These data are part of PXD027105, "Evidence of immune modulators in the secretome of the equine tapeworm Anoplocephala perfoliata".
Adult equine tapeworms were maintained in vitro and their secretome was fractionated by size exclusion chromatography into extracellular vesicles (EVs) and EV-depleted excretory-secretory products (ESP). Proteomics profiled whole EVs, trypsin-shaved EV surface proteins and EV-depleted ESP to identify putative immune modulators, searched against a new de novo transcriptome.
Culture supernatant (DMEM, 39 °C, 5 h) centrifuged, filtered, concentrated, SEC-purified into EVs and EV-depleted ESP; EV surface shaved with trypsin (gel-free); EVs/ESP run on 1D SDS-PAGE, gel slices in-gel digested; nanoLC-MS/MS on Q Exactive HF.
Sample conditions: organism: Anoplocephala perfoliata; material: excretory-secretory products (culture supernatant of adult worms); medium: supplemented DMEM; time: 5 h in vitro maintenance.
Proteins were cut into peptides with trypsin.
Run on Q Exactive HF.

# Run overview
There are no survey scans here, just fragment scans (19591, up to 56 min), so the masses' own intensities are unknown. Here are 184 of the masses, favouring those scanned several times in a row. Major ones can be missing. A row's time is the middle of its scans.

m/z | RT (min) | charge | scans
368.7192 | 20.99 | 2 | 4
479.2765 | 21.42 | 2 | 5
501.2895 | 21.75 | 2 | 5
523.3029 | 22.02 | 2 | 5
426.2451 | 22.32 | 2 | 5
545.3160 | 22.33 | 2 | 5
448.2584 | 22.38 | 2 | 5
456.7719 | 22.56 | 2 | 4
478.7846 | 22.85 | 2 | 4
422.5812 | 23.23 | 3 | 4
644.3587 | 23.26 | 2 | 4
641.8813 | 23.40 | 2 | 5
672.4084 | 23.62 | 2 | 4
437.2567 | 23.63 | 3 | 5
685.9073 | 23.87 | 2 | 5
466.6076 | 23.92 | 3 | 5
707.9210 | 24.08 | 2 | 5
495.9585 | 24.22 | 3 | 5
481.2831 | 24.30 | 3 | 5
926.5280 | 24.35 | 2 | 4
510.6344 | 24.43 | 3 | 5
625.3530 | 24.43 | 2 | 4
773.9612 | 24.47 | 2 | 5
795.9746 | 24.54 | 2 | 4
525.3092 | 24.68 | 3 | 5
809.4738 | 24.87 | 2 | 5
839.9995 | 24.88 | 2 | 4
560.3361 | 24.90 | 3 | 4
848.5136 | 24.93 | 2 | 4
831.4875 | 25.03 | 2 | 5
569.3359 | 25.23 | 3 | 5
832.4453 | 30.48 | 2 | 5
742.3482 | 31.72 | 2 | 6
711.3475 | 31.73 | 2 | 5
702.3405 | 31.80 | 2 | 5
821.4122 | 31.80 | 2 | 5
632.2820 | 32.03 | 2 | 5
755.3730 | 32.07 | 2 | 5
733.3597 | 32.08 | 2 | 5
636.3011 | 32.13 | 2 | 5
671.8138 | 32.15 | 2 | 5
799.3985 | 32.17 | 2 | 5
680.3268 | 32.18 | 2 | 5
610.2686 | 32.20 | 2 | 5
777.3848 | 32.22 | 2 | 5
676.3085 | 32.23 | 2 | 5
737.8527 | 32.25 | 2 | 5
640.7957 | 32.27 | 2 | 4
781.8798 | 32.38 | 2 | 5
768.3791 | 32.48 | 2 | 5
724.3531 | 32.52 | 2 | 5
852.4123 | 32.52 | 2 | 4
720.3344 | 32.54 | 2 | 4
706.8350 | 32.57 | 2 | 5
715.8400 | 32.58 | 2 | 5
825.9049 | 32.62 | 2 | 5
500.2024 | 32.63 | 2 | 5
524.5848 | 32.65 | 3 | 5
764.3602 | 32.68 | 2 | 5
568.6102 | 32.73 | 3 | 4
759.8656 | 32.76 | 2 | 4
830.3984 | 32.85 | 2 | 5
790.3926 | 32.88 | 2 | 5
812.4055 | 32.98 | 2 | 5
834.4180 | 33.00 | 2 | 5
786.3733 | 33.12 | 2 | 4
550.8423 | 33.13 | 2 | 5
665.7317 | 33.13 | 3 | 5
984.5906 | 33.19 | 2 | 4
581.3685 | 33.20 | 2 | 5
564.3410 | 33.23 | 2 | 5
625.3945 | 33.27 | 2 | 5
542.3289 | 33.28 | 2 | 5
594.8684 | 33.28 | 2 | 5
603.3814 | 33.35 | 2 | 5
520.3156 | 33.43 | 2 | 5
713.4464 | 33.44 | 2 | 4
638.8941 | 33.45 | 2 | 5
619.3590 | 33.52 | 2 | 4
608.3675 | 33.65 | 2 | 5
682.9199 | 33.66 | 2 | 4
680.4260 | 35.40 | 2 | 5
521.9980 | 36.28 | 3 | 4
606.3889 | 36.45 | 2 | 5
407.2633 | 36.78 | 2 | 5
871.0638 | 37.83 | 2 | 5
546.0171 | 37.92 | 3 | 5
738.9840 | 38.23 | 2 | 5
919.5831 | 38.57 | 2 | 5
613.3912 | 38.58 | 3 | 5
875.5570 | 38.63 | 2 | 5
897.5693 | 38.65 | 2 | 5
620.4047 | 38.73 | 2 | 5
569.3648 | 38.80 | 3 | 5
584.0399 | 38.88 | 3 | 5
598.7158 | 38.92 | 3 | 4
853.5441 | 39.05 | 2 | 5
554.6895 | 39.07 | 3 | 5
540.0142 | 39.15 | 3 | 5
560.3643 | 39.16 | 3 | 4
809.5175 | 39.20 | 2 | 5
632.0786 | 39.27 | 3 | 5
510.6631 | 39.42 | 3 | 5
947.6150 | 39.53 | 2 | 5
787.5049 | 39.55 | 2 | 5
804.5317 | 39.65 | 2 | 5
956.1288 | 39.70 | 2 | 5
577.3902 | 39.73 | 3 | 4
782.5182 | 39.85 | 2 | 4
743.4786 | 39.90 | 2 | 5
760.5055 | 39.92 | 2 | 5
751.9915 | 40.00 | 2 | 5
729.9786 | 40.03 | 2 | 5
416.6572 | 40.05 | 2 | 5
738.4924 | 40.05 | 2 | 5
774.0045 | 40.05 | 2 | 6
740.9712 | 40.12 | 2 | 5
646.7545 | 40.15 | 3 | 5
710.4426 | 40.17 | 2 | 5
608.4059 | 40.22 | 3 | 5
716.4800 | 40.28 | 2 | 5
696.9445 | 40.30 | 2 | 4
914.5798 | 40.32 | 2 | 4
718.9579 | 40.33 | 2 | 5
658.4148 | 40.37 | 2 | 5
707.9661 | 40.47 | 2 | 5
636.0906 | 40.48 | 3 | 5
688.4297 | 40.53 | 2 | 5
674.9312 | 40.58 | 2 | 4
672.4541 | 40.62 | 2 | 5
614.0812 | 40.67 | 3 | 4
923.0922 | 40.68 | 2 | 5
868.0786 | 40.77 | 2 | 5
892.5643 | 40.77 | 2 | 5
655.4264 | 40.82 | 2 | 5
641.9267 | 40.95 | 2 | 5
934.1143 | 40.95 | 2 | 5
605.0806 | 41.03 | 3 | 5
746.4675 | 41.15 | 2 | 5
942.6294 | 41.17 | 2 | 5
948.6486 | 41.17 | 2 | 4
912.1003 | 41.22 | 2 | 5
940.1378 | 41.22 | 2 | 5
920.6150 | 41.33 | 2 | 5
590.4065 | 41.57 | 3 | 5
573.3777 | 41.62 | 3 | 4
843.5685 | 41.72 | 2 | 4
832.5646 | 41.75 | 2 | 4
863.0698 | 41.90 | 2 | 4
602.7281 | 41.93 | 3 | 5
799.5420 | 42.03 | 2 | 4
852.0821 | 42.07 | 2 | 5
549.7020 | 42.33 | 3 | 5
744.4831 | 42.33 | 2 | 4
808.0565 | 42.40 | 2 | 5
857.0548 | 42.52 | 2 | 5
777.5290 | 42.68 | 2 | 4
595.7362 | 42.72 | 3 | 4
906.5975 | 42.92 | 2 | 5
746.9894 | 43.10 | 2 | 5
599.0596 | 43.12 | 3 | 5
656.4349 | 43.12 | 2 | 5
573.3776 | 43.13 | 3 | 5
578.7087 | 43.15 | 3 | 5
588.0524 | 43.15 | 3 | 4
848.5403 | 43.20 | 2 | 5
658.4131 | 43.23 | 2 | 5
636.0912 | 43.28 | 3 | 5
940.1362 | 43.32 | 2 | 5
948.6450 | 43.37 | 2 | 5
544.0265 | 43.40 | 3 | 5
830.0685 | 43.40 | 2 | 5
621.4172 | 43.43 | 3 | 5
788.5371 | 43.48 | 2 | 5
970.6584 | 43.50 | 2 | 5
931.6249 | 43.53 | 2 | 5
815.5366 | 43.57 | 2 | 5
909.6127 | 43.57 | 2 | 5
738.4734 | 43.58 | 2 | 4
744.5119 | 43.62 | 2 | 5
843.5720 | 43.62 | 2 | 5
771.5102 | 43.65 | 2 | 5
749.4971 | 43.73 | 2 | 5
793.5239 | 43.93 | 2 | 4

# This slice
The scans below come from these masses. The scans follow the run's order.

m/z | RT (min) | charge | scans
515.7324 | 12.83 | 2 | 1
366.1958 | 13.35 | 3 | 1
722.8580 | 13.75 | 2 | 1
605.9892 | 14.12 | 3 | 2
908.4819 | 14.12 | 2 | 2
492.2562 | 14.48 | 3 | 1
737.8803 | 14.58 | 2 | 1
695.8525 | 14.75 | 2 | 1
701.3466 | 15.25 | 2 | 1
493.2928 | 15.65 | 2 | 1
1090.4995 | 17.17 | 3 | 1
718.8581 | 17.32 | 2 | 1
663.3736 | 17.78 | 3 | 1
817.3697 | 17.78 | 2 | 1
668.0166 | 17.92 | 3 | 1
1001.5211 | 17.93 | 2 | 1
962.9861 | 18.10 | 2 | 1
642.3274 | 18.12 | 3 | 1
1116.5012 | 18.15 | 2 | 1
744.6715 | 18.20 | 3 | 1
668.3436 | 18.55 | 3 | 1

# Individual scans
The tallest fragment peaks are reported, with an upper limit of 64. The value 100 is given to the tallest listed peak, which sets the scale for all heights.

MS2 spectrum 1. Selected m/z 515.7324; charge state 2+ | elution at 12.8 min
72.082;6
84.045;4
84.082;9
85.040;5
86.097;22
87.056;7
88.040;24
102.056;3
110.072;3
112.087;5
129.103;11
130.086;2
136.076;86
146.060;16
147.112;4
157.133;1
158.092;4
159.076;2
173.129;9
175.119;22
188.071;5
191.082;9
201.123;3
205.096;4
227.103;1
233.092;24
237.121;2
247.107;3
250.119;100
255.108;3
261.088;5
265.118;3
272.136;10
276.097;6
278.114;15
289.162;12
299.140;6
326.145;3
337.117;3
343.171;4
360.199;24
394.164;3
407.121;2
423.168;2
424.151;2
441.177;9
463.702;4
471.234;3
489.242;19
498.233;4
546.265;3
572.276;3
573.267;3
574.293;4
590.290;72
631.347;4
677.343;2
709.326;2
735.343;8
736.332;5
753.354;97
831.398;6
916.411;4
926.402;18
Proposed peptide: NYYTEANR
ID confidence: firm
Ion assignments:
250.12: a2
753.35: y6
136.08: immonium Y
590.29: y5
360.20: y3
175.12: y1
489.24: y4
278.11: b2
289.16: y2
272.14: y2-NH3
441.18: b3
735.34: y6-H2O
87.06: a1
736.33: y6-NH3
261.09: b2-NH3
112.09: immonium R-NH3
158.09: y1-NH3
343.17: y3-NH3
916.41: y7
84.05: immonium E-H2O
573.27: y5-NH3
572.28: y5-H2O
265.12: int(YT)
247.11: int(YT-H2O)
471.23: y4-H2O
394.16: int(YTE)
102.06: immonium E
423.17: b3-H2O
424.15: b3-NH3

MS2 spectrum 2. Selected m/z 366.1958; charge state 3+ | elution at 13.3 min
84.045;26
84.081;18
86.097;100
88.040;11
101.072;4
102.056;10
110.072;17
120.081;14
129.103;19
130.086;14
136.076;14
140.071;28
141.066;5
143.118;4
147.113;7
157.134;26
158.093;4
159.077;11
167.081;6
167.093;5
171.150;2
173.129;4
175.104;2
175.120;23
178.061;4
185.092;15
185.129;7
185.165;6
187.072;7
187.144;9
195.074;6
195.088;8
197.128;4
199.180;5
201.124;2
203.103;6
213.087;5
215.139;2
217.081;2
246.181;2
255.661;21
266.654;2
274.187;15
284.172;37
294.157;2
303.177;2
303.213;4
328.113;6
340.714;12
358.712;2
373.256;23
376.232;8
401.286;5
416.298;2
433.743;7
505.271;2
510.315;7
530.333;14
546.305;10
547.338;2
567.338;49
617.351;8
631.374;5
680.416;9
Proposed peptide: ETDAIGHVVR
ID confidence: firm
Ion assignments:
86.10: immonium L/I
567.34: y5
284.17: y5++
84.05: immonium E-H2O
157.13: int(AI-CO)
175.12: y1
373.26: y3
255.66: y4++
110.07: immonium H
274.19: y2
340.71: y6++
88.04: immonium D
159.08: int(DA-CO)
102.06: a1
680.42: y6
195.09: int(GH)
376.23: y7++
510.32: y4
187.07: int(DA)
433.74: y8++
185.13: int(AI)
203.10: a2
328.11: b3-H2O
213.09: b2-H2O
167.09: int(GH-CO)
158.09: y1-NH3
217.08: int(TD)
294.16: int(GHV)

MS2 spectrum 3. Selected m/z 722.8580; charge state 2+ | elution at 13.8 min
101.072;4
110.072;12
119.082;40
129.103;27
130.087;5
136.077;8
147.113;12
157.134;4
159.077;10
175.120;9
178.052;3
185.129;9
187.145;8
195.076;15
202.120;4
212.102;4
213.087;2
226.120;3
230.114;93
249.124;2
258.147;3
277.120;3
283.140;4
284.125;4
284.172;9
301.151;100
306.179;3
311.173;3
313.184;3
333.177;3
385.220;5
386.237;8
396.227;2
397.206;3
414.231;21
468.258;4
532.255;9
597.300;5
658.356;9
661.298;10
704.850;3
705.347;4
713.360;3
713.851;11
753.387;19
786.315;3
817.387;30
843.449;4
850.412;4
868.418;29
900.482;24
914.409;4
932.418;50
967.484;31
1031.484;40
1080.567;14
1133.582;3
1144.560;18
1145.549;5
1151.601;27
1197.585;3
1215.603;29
Proposed peptide: TQALVDGVEM[Oxidation]THK
ID confidence: firm
Ion assignments:
301.15: b3
230.11: b2
932.42: y8
1031.48: y9
967.48: y9-CH4SO
817.39: y7
868.42: y8-CH4SO
1215.60: y11
129.10: y1-H2O
1151.60: y11-CH4SO
414.23: b4
753.39: y7-CH4SO
1144.56: y10
1080.57: y10-CH4SO
147.11: y1
110.07: immonium H
713.85: precursor-H2O++
661.30: y5
532.26: y4
284.17: y2
185.13: int(AL)
386.24: a4
130.09: y1-NH3
385.22: y3
597.30: y5-CH4SO
157.13: int(AL-CO)
212.10: b2-H2O
202.12: a2
101.07: immonium Q
283.14: b3-H2O
468.26: y4-CH4SO
284.13: b3-NH3
914.41: y8-H2O
1197.59: y11-H2O
397.21: b4-NH3
396.23: b4-H2O
213.09: b2-NH3

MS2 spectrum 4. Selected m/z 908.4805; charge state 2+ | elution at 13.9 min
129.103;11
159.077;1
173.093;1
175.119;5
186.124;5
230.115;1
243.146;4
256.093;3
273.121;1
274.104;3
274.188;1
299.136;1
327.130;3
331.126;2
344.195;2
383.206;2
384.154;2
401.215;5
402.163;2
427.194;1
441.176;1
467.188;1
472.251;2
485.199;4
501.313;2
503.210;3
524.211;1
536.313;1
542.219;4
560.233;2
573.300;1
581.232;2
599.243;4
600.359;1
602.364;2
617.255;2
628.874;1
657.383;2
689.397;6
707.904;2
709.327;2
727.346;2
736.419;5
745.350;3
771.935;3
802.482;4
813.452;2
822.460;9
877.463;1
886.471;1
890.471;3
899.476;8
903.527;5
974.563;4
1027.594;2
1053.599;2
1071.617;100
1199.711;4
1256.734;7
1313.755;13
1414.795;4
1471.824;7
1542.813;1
Proposed peptide: GDTAGTGGKPATLSTGAVVR
ID confidence: firm
Ion assignments:
1071.62: y11
1313.76: y14
822.46: y18++
899.48: precursor-H2O++
1471.82: y16
1256.73: y13
689.40: y7
903.53: y9
736.42: y16++
186.12: int(GK)
175.12: y1
802.48: y8
1199.71: y12
974.56: y10
485.20: b6-H2O
599.24: b8-H2O
1414.80: y15
542.22: b7-H2O
243.15: int(GGK)
771.94: y17++
256.09: b3-H2O
274.10: b3
745.35: b9
503.21: b6
327.13: b4-H2O
707.90: y15++
344.20: int(TGGK)
657.38: y14++
1053.60: y11-H2O
617.26: b8
501.31: y5
602.36: y6
813.45: y18-H2O++
727.35: b9-H2O
402.16: b5
384.15: b5-H2O
560.23: b7
600.36: y12++
274.19: y2
536.31: y11++
273.12: int(GTGG)
159.08: int(GT)
628.87: y13++
230.12: int(TAG)
173.09: int(TA)

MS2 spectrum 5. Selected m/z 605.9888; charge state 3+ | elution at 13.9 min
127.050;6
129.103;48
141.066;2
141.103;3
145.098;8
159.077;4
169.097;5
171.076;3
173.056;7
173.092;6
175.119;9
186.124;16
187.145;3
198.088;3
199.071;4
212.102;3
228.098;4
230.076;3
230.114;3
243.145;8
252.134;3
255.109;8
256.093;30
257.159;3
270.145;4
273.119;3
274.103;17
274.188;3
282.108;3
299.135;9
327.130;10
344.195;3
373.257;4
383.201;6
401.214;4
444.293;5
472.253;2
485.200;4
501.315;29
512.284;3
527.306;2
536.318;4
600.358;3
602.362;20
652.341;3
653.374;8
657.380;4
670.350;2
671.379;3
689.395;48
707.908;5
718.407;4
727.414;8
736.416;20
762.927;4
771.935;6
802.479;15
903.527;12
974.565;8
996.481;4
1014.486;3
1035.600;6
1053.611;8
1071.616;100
Same neutral mass as scan 4, in a different charge state and at about the same time. Shared peaks include that scan's y9, y10, y11, y12++, y14++, y15++, y16++ and y17++.
Proposed peptide: GDTAGTGGKPATLSTGAVVR
ID confidence: firm
Ion assignments:
1071.62: y11
689.40: y7
256.09: b3-H2O
501.32: y5
736.42: y16++
602.36: y6
274.10: b3
186.12: int(GK)
802.48: y8
903.53: y9
327.13: b4-H2O
175.12: y1
974.57: y10
243.15: int(GGK)
1053.61: y11-H2O
145.10: int(TA-CO)
727.41: y16-H2O++
173.06: b2
771.94: y17++
173.09: int(TA)
169.10: int(PA)
444.29: y4
707.91: y15++
657.38: y14++
159.08: int(GT)
485.20: b6-H2O
373.26: y3
270.15: int(PAT)
996.48: b12-H2O
762.93: y17-H2O++
230.11: int(TAG)
344.20: int(TGGK)
257.16: y2-NH3
273.12: int(GTGG)
212.10: int(TAG-H2O)
252.13: int(PAT-H2O)
274.19: y2
600.36: y12++
141.10: int(PA-CO)
671.38: y7-H2O
1014.49: b12
527.31: y11-H2O++
141.07: int(GT-H2O)

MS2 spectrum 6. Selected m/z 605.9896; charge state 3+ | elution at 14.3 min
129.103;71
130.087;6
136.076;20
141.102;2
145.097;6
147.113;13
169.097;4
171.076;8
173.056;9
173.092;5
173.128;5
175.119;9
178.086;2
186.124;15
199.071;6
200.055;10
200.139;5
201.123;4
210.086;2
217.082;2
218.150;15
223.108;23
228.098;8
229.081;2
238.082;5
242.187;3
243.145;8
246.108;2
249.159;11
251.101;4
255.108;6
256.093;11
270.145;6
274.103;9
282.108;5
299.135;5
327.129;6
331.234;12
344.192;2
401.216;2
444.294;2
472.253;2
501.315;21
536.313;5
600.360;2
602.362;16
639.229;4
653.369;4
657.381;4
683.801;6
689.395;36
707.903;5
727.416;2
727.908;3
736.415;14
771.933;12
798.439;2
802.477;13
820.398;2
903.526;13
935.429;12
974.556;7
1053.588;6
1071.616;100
Same neutral mass as scan 4, at another charge and at about the same time. Recurring here: scan 4's y10, y11, y11++, y12++, y14++, y15++, y16++ and y17++.
Proposed peptide: GDTAGTGGKPATLSTGAVVR
ID confidence: firm
Ion assignments:
1071.62: y11
689.40: y7
501.32: y5
602.36: y6
186.12: int(GK)
736.42: y16++
802.48: y8
903.53: y9
771.93: y17++
256.09: b3-H2O
175.12: y1
274.10: b3
173.06: b2
243.15: int(GGK)
974.56: y10
327.13: b4-H2O
270.15: int(PAT)
145.10: int(TA-CO)
199.07: int(DT-H2O)
173.13: int(LS-CO)
536.31: y11++
707.90: y15++
173.09: int(TA)
169.10: int(PA)
201.12: int(LS)
657.38: y14++
727.91: y16-NH3++
600.36: y12++
444.29: y4
344.19: int(TGGK)
727.42: y16-H2O++
141.10: int(PA-CO)
217.08: int(DT)
246.11: a3

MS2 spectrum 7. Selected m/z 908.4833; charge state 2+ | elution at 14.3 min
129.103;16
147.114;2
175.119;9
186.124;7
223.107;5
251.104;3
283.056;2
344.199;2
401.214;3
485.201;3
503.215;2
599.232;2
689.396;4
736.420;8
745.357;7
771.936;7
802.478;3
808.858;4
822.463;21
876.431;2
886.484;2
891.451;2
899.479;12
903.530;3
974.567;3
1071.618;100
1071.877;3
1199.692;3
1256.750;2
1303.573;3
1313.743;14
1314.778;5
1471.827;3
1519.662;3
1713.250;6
The same neutral mass as scan 6, at another charge and at about the same time. Recurring here: that scan's y1, y7, y8, y9, y10, y11, y16++ and y17++.
Proposed peptide: GDTAGTGGKPATLSTGAVVR
ID confidence: firm
Ion assignments:
1071.62: y11
822.46: y18++
1313.74: y14
899.48: precursor-H2O++
175.12: y1
736.42: y16++
745.36: b9
771.94: y17++
186.12: int(GK)
689.40: y7
1471.83: y16
1199.69: y12
974.57: y10
802.48: y8
485.20: b6-H2O
903.53: y9
1256.75: y13
599.23: b8-H2O
886.48: y9-NH3
503.22: b6

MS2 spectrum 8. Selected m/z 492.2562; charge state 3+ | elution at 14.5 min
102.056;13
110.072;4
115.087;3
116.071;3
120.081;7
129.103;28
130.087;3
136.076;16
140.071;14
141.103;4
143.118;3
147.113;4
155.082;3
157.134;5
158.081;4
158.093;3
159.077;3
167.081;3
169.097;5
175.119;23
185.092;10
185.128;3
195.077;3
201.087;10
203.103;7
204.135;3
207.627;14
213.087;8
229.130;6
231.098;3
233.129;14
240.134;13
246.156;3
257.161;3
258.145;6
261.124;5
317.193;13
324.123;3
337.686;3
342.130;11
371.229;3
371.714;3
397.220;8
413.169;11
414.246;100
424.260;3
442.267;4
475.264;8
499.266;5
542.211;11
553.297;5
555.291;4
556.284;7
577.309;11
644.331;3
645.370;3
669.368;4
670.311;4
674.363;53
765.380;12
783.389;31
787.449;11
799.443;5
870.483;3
Proposed peptide: ETEAEKLPYPAAR
ID confidence: firm
Ion assignments:
414.25: y4
674.36: y6
783.39: b7-H2O
175.12: y1
136.08: immonium Y
207.63: y4++
233.13: int(PY-CO)
317.19: y3
102.06: a1
240.13: int(PAA)
542.21: b5-H2O
342.13: b3-H2O
413.17: b4-H2O
787.45: y7
577.31: y5
201.09: int(EA)
397.22: y4-NH3
213.09: b2-H2O
203.10: a2
229.13: y2-NH3
258.15: int(EK)
169.10: int(PA)
261.12: int(PY)
442.27: int(AEKL)
670.31: b6-H2O
141.10: int(PA-CO)
337.69: y6++
231.10: b2
371.23: int(EKL)
246.16: y2
158.09: y1-NH3

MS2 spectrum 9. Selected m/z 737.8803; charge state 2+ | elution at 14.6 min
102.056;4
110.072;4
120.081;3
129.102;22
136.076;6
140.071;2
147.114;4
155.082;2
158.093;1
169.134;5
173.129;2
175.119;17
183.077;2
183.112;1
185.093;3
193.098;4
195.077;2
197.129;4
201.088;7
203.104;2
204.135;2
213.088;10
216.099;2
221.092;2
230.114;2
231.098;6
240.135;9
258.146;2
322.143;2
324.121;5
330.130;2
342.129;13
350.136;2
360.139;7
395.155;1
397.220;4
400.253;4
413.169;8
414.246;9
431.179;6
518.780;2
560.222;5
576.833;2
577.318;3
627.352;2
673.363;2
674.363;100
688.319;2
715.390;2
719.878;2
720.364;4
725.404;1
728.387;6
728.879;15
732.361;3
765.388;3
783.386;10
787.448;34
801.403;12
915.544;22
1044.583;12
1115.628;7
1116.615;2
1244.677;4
The same neutral mass as scan 8, at another charge and at about the same time. Recurring here: scan 8's b2, y1, y4, y5, y6 and y7.
Proposed peptide: ETEAEKLPYPAAR
ID confidence: firm
Ion assignments:
674.36: y6
787.45: y7
915.54: y8
175.12: y1
728.88: precursor-H2O++
342.13: b3-H2O
1044.58: y9
801.40: b7
783.39: b7-H2O
213.09: b2-H2O
414.25: y4
240.14: int(PAA)
413.17: b4-H2O
1115.63: y10
360.14: b3
201.09: int(EA)
431.18: b4
136.08: immonium Y
231.10: b2
560.22: b5
102.06: a1
1244.68: y11
397.22: y4-NH3
577.32: y5
203.10: a2
258.15: int(EK)
330.13: int(EAE)
673.36: y12++
183.08: int(EA-H2O)
688.32: b6
158.09: y1-NH3

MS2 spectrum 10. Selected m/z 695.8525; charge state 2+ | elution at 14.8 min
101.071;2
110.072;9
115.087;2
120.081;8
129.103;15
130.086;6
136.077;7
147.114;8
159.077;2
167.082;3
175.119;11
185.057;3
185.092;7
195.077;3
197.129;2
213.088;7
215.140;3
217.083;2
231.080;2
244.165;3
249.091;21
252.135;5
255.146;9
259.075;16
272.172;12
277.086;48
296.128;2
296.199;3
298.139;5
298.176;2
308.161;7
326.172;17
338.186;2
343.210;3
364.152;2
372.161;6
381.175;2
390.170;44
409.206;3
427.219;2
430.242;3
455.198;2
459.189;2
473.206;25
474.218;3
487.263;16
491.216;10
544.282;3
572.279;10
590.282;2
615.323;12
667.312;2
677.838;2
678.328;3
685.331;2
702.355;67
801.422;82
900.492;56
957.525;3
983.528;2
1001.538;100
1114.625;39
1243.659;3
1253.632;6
Proposed peptide: unidentified

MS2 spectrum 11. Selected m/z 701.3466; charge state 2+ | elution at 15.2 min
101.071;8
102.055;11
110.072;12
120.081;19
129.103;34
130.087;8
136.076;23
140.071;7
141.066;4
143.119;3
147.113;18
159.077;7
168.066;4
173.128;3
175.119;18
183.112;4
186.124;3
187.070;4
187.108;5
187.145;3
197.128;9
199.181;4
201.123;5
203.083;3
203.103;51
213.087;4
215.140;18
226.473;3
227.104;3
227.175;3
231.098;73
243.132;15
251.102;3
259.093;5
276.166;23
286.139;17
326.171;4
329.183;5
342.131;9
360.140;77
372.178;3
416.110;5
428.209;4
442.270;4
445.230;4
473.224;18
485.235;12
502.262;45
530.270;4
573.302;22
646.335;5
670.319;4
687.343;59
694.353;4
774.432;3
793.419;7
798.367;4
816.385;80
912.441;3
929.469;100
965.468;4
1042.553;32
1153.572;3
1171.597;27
Proposed peptide: TEEILENAPETR
ID confidence: firm
Ion assignments:
929.47: y8
816.39: y7
360.14: b3
231.10: b2
687.34: y6
203.10: a2
502.26: y4
1042.55: y9
1171.60: y10
276.17: y2
573.30: y5
215.14: int(EI-CO)
473.22: b4
175.12: y1
243.13: int(EI)
485.24: y4-NH3
102.06: immonium E
342.13: b3-H2O
259.09: int(EE)
199.18: int(IL-CO)
445.23: a4
670.32: y6-NH3
213.09: b2-H2O
798.37: y7-H2O
372.18: int(EEI)
227.18: int(IL)
912.44: y8-NH3
227.10: int(PE)

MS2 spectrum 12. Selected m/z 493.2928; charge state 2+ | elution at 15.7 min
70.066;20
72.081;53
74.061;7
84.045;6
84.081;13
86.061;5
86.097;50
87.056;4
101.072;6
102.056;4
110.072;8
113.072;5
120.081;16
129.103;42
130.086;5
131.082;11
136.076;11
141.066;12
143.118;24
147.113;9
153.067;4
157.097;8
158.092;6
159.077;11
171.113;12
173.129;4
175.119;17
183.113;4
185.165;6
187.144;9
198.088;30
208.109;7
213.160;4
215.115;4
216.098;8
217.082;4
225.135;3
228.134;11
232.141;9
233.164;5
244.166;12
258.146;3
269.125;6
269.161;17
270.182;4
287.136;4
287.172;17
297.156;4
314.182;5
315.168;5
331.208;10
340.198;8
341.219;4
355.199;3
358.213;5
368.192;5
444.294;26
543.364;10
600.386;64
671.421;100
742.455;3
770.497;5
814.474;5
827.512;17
Proposed peptide: GTGVAGVIVGR
ID confidence: firm
Ion assignments:
671.42: y7
600.39: y6
72.08: immonium V
86.10: immonium L/I
129.10: int(GV-CO)
198.09: b3-H2O
444.29: y4
143.12: int(VA-CO)
175.12: y1
827.51: y9
287.17: a4
171.11: int(VA)
141.07: b2-H2O
228.13: int(GVA)
159.08: b2
131.08: a2
543.36: y5
331.21: y3
232.14: y2
157.10: int(GV)
216.10: b3
74.06: immonium T
185.17: int(VI-CO)
158.09: y1-NH3
314.18: y3-NH3
315.17: b4
770.50: y8
368.19: b5-H2O
270.18: int(GVI)
341.22: int(AGVI)
297.16: b4-H2O
213.16: int(VI)
215.12: y2-NH3
258.15: int(TGV)

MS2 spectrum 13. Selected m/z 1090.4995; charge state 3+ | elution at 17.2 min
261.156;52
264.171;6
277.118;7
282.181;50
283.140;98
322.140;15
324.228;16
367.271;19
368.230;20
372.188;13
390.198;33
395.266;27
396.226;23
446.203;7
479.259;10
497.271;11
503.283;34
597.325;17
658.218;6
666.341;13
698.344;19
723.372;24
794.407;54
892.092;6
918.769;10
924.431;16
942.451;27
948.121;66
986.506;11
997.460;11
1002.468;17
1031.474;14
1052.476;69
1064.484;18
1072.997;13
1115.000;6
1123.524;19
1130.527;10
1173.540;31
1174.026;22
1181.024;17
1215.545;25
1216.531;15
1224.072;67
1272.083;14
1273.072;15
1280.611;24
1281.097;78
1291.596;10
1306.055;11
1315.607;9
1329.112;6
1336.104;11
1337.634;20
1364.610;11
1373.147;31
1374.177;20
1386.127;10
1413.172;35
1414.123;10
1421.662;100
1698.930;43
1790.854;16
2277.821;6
Proposed peptide: SEPIKGDVLN[Deamidated]YDEVMERMDHFMDWLAK
ID confidence: speculative
Alternatives: SEPIKGDVLNYDEVMERMDHFMDWLAK as its M+1 isotope - speculative
A deamidated peptide is hard to tell from a heavier isotope of the unmodified one.
Ion assignments (first sequence):
1272.08: y20++
1315.61: b12-NH3

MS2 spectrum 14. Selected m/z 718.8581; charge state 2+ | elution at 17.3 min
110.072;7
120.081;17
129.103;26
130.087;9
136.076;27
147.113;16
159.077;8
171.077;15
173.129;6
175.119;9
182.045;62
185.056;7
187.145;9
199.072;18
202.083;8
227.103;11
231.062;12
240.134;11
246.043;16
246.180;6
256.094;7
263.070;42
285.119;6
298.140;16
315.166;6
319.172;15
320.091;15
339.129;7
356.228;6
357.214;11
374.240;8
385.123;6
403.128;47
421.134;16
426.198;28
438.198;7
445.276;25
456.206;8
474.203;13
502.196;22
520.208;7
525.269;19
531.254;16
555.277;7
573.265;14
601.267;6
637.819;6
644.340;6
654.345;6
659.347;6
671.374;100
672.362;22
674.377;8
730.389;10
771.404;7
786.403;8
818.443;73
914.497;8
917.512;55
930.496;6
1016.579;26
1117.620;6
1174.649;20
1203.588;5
Proposed peptide: DM[Oxidation]GTVVFPEAQVK
ID confidence: firm
Ion assignments:
671.37: y6
818.44: y7
917.51: y8
403.13: b4-H2O
263.07: b2
426.20: int(PEAQ)
1016.58: y9
129.10: y1-H2O
445.28: y4
502.20: b5-H2O
1174.65: y11
525.27: int(PEAQV)
199.07: b2-CH4SO
120.08: immonium F
421.13: b4
147.11: y1
298.14: int(PEA)
320.09: b3
357.21: y3-NH3
227.10: int(PE)
130.09: y1-NH3
374.24: y3
456.21: b5-CH4SO
159.08: int(GT)
256.09: b3-CH4SO
555.28: b6-CH4SO
520.21: b5
1117.62: y10
356.23: y3-H2O
601.27: b6-H2O
246.18: y2
654.35: y6-NH3

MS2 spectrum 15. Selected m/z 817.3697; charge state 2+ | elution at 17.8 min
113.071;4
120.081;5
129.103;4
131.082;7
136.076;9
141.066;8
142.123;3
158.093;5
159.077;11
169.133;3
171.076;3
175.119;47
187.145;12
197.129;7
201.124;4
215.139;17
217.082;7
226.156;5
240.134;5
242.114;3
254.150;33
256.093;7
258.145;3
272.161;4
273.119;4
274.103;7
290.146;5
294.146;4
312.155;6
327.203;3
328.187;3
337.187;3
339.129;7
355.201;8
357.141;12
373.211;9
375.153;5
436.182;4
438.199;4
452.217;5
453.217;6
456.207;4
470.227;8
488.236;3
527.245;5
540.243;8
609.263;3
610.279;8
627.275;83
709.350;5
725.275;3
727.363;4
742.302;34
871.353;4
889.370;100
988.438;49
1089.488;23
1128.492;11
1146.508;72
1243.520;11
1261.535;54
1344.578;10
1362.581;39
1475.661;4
Proposed peptide: GTLTDGTVFDSSYDR
ID confidence: firm
Ion assignments:
889.37: y7
627.28: y5
1146.51: y10
1261.54: y11
988.44: y8
175.12: y1
1362.58: y12
742.30: y6
254.15: b3-H2O
1089.49: y9
215.14: int(TL)
187.15: int(TL-CO)
1128.49: y10-H2O
1243.52: y11-H2O
159.08: b2
136.08: immonium Y
373.21: b4
141.07: b2-H2O
540.24: y4
470.23: b5-H2O
355.20: b4-H2O
274.10: int(TDG)
217.08: int(TD)
256.09: int(TDG-H2O)
131.08: a2
197.13: int(TL-H2O)
240.13: int(GTV-H2O)
120.08: immonium F
290.15: y2
375.15: int(TDGT)
158.09: y1-NH3
527.25: b6-H2O
272.16: b3
727.36: b8-H2O
871.35: y7-H2O
273.12: y2-NH3
1475.66: y13
436.18: y3-NH3
201.12: int(TV)
609.26: y5-H2O
488.24: b5
258.15: int(GTV)
725.28: y6-NH3

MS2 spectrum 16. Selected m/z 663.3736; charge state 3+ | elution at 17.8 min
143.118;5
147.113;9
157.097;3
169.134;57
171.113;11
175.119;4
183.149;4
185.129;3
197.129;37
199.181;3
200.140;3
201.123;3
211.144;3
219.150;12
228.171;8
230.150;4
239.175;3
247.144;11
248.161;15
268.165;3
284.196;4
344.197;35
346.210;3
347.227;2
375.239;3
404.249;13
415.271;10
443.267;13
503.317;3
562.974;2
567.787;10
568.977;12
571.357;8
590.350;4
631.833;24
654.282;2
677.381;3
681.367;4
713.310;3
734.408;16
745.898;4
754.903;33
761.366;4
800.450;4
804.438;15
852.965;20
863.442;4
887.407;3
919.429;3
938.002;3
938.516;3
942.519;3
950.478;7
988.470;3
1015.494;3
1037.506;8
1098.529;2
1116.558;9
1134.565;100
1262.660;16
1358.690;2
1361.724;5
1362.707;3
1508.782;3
Proposed peptide: LGLPVFVKPSSEGSSVGVTK
ID confidence: firm
Ion assignments:
1134.57: y12
169.13: int(PV-CO)
197.13: int(PV)
344.20: int(PVF)
754.90: y15++
631.83: y13++
852.97: y17++
1262.66: y13
734.41: y8
248.16: y2
804.44: y16++
443.27: int(PVFV)
404.25: y4
568.98: y17+++
219.15: int(VF-CO)
247.14: int(VF)
171.11: b2
567.79: y12++
147.11: y1
1116.56: y12-H2O
228.17: int(VK)
1037.51: y11
571.36: int(PVFVK)
950.48: y10
1361.72: y14
143.12: a2
590.35: y6
863.44: y9
230.15: y2-H2O
284.20: b3
183.15: int(LP-CO)
681.37: y14++
745.90: y15-H2O++
503.32: y5
677.38: y7
268.17: int(GLP)
1508.78: y15
201.12: int(VT)
938.00: y19++
375.24: int(FVK)
211.14: int(LP)
157.10: int(VG)
346.21: int(VFV)
347.23: y3

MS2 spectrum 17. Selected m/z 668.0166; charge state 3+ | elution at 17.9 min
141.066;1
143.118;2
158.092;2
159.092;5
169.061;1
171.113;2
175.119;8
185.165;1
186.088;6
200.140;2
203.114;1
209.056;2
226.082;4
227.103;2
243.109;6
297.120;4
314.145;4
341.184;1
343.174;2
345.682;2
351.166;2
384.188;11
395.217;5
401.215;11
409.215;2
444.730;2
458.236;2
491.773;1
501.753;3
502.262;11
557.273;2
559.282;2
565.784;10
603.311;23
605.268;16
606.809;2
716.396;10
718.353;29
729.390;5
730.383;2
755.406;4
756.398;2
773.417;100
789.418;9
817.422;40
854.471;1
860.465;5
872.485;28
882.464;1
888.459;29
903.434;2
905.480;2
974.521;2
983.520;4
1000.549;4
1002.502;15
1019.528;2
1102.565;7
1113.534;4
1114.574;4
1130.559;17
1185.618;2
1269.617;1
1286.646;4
Proposed peptide: ADRFDLVANQVGLTTPER
ID confidence: fair
Alternatives: GERFDIVANQVGLTTPER - speculative
More than one peptide fits the precursor and some of the fragments.
Ion assignments (first sequence):
773.42: y7
817.42: b7
718.35: b6
888.46: b8
872.49: y8
603.31: y5
1130.56: b10
605.27: b5
1002.50: b9
401.22: y3
502.26: y4
384.19: y3-NH3
565.78: b10++
716.40: y6
175.12: y1
1102.57: a10
186.09: int(AN)
243.11: int(NQ)
860.47: a8
1000.55: y9
314.15: int(ANQ)
983.52: y9-NH3
1286.65: b12
755.41: y7-H2O
1113.53: b10-NH3
501.75: b9++
409.22: b7++
143.12: int(VA-CO)
1185.62: y11
351.17: b6-NH3++
606.81: b11-NH3++
227.10: int(PE)
171.11: int(VA)
343.17: b3
557.27: b10-NH3++
444.73: b8++
158.09: y1-NH3
169.06: b2-H2O
1269.62: b12-NH3
854.47: y8-H2O
491.77: y9-H2O++

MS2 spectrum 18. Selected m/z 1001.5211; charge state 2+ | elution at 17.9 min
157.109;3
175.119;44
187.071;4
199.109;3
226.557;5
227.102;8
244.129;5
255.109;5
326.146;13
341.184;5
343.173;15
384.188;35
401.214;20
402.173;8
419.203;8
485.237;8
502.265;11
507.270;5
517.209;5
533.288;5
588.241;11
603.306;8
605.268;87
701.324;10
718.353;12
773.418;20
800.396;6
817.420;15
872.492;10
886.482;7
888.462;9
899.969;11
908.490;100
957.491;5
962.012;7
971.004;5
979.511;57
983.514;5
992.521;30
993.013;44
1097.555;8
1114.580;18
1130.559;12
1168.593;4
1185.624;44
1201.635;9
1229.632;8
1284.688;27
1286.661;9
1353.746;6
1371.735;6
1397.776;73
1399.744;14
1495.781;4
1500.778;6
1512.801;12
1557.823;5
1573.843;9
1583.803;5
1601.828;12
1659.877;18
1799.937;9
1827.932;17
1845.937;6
Proposed peptide: ADRFDLVANQVGLTTPER
ID confidence: good
Ion assignments:
908.49: y16++
605.27: b5
1397.78: y13
1185.62: y11
175.12: y1
993.01: precursor-NH3++
384.19: y3-NH3
992.52: precursor-H2O++
1284.69: y12
773.42: y7
401.21: y3
1114.58: y10
1659.88: y15
1827.93: b17
343.17: b3
817.42: b7
1399.74: b13
326.15: b3-NH3
718.35: b6
1512.80: y14
1601.83: b15
1130.56: b10
899.97: y16-NH3++
588.24: b5-NH3
502.27: y4
701.32: b6-NH3
872.49: y8
1286.66: b12
1201.64: a11
1799.94: a17
1573.84: a15
888.46: b8
1229.63: b11
419.20: int(DRF)
227.10: int(PE)
603.31: y5
1097.56: y10-NH3
485.24: y4-NH3
800.40: b7-NH3
1500.78: b14
1371.74: a13
957.49: y17-NH3++
983.51: y9-NH3
1583.80: b15-H2O
1168.59: y11-NH3
187.07: b2
1495.78: y14-NH3
199.11: int(TP)
157.11: y1-H2O

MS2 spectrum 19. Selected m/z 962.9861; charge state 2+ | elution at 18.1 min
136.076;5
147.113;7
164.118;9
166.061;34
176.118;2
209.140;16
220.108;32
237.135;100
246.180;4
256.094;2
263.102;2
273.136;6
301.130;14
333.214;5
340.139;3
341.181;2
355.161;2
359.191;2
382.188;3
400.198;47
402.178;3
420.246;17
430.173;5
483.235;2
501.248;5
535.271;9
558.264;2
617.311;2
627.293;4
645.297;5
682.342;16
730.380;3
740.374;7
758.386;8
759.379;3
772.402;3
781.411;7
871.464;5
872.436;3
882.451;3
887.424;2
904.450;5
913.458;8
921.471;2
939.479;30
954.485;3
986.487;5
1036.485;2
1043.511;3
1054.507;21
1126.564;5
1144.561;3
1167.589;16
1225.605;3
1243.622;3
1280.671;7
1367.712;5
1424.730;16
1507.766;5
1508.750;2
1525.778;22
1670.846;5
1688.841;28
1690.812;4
Proposed peptide: VHYTGSLIDGTVFDSSVK
ID confidence: firm
Ion assignments:
237.14: b2
400.20: b3
939.48: y9
1688.84: y16
1525.78: y15
1054.51: y10
420.25: y4
682.34: y6
1424.73: y14
1167.59: y11
209.14: a2
301.13: int(HY)
535.27: y5
913.46: y17++
758.39: b7
147.11: y1
781.41: y7
740.37: b7-H2O
1280.67: y12
273.14: int(HY-CO)
501.25: b4
1670.85: y16-H2O
1367.71: y13
871.46: b8
1507.77: y15-H2O
333.21: y3
136.08: immonium Y
986.49: b9
904.45: y17-H2O++
645.30: b6
1126.56: b11-H2O
627.29: b6-H2O
246.18: y2
1144.56: b11
382.19: b3-H2O
882.45: y8
1043.51: b10
1243.62: b12
954.49: precursor-NH3++
1225.61: b12-H2O
402.18: int(HYT)
359.19: int(TGSL)
558.26: b5
263.10: int(FD)
483.24: b4-H2O
921.47: y9-H2O
1508.75: y15-NH3
1036.49: y10-H2O

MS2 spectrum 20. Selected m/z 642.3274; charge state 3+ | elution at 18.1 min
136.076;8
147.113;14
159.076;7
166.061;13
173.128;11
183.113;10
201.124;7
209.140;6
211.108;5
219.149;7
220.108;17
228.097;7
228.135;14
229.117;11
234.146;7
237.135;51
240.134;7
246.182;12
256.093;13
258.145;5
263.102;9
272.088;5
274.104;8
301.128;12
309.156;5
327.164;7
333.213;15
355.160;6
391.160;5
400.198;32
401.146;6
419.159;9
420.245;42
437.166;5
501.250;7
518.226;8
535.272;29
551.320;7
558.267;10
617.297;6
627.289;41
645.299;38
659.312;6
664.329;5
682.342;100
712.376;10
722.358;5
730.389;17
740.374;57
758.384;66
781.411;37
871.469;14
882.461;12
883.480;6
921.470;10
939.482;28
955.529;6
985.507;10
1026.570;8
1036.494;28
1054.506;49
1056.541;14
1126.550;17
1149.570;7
The same neutral mass as scan 19, at another charge and at about the same time. Recurring here: scan 19's y3, y4, y5, y6, y7, y8, y9 and y10.
Proposed peptide: VHYTGSLIDGTVFDSSVK
ID confidence: firm
Ion assignments:
682.34: y6
758.38: b7
740.37: b7-H2O
237.14: b2
1054.51: y10
420.25: y4
627.29: b6-H2O
645.30: b6
781.41: y7
400.20: b3
535.27: y5
939.48: y9
1036.49: y10-H2O
730.39: a7
1126.55: b11-H2O
333.21: y3
147.11: y1
871.47: b8
256.09: int(DGT-H2O)
882.46: y8
301.13: int(HY)
246.18: y2
173.13: int(SL-CO)
229.12: int(ID)
921.47: y9-H2O
558.27: b5
183.11: int(SL-H2O)
263.10: int(FD)
274.10: int(DGT)
136.08: immonium Y
1149.57: y11-H2O
501.25: b4
201.12: int(SL)
159.08: int(TG)
240.13: int(GSL-H2O)
209.14: a2
437.17: int(FDSS)
664.33: y6-H2O
258.15: int(GSL)

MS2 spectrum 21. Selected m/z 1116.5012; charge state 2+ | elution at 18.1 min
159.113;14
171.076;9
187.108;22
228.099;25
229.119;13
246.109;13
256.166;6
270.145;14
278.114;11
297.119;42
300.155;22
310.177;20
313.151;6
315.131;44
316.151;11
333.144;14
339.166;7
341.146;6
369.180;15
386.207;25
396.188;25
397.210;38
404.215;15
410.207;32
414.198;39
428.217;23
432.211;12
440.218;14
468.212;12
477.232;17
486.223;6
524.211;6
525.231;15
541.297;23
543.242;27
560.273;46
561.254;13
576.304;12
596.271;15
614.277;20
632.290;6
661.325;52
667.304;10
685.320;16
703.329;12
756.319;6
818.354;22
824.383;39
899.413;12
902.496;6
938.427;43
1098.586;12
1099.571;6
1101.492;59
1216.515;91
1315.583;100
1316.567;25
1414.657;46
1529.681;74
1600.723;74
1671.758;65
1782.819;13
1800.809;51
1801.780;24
Proposed peptide: SGTSVEAADVVDYNYTYSYK
ID confidence: firm
Ion assignments:
1315.58: y10
1216.52: y9
1529.68: y12
1600.72: y13
1671.76: y14
1101.49: y8
661.33: y5
1800.81: y15
560.27: y4
1414.66: y11
315.13: b4-H2O
938.43: y7
414.20: b5-H2O
824.38: y6
397.21: y3
543.24: b6-H2O
228.10: b3-H2O
300.16: int(VEA)
187.11: int(SV)
818.35: b9
614.28: b7-H2O
310.18: y2
685.32: b8-H2O
404.22: a5
159.11: int(SV-CO)
333.14: b4
246.11: b3
561.25: b6
229.12: int(VE)
703.33: b8
432.21: b5
899.41: b10-H2O
278.11: int(YN)
316.15: int(SVE)
632.29: b7

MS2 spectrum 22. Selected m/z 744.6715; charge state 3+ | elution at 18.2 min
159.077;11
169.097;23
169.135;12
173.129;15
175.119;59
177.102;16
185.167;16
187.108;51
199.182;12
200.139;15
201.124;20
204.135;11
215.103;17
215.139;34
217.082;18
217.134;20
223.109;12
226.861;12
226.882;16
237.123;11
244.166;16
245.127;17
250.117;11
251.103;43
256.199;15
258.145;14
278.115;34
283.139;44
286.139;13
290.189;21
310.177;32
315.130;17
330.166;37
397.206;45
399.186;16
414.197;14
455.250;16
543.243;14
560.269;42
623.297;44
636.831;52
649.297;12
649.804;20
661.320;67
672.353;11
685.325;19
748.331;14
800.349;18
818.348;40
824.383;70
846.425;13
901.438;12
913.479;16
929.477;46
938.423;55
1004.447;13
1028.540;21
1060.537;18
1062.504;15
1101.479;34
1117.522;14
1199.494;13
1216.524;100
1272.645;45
Proposed peptide: SGSTVEAADVVDYNYTYSYK
ID confidence: good
Ion assignments:
1216.52: y9
824.38: y6
661.32: y5
938.42: y7
397.21: y3
560.27: y4
818.35: b9
330.17: int(TVE)
1101.48: y8
310.18: y2
685.33: b8-H2O
800.35: b9-H2O
315.13: b4-H2O
543.24: b6-H2O
414.20: b5-H2O
1199.49: y9-NH3
286.14: int(ADV)
649.30: y10-H2O++

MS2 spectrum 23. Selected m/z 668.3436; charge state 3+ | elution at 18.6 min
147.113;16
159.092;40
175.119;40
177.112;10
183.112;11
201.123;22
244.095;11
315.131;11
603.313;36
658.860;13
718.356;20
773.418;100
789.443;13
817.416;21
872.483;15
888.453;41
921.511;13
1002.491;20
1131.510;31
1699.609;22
Against scan 18, this peptide measures about 0.98 Da heavier. Shared peaks include scan 18's b6, b7, b8, y1, y5, y7 and y8.
Proposed peptide: ADRFDLVANQ[Deamidated]VGLTTPER
ID confidence: tentative
Alternatives: ADRFDLVANQVGLTTPER as its M+1 isotope - speculative; ADRFDLVAN[Deamidated]QVGLTTPER - speculative
A deamidated peptide is hard to tell from a heavier isotope of the unmodified one.
Ion assignments (first sequence):
773.42: y7
888.45: b8
175.12: y1
603.31: y5
817.42: b7
718.36: b6
1002.49: b9
872.48: y8
244.10: int(NQ[Deamidated])
315.13: int(ANQ[Deamidated])

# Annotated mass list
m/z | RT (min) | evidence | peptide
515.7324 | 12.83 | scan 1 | NYYTEANR
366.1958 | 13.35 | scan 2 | ETDAIGHVVR
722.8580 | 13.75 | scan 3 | TQALVDGVEM[Oxidation]THK
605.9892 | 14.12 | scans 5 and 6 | GDTAGTGGKPATLSTGAVVR
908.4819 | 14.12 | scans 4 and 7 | GDTAGTGGKPATLSTGAVVR
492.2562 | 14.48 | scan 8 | ETEAEKLPYPAAR
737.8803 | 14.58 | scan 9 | ETEAEKLPYPAAR
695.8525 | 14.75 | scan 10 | unlabelled
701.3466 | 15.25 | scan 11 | TEEILENAPETR
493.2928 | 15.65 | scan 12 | GTGVAGVIVGR
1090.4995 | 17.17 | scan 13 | SEPIKGDVLN[Deamidated]YDEVMERMDHFMDWLAK (only a guess)
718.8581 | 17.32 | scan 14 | DM[Oxidation]GTVVFPEAQVK
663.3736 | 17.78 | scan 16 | LGLPVFVKPSSEGSSVGVTK
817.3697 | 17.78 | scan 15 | GTLTDGTVFDSSYDR
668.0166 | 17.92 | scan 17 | ADRFDLVANQVGLTTPER (uncertain)
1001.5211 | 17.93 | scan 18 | ADRFDLVANQVGLTTPER
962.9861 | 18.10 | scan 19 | VHYTGSLIDGTVFDSSVK
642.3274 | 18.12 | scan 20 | VHYTGSLIDGTVFDSSVK
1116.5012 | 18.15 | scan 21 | SGTSVEAADVVDYNYTYSYK
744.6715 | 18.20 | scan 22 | SGSTVEAADVVDYNYTYSYK
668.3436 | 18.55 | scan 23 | ADRFDLVANQ[Deamidated]VGLTTPER (uncertain)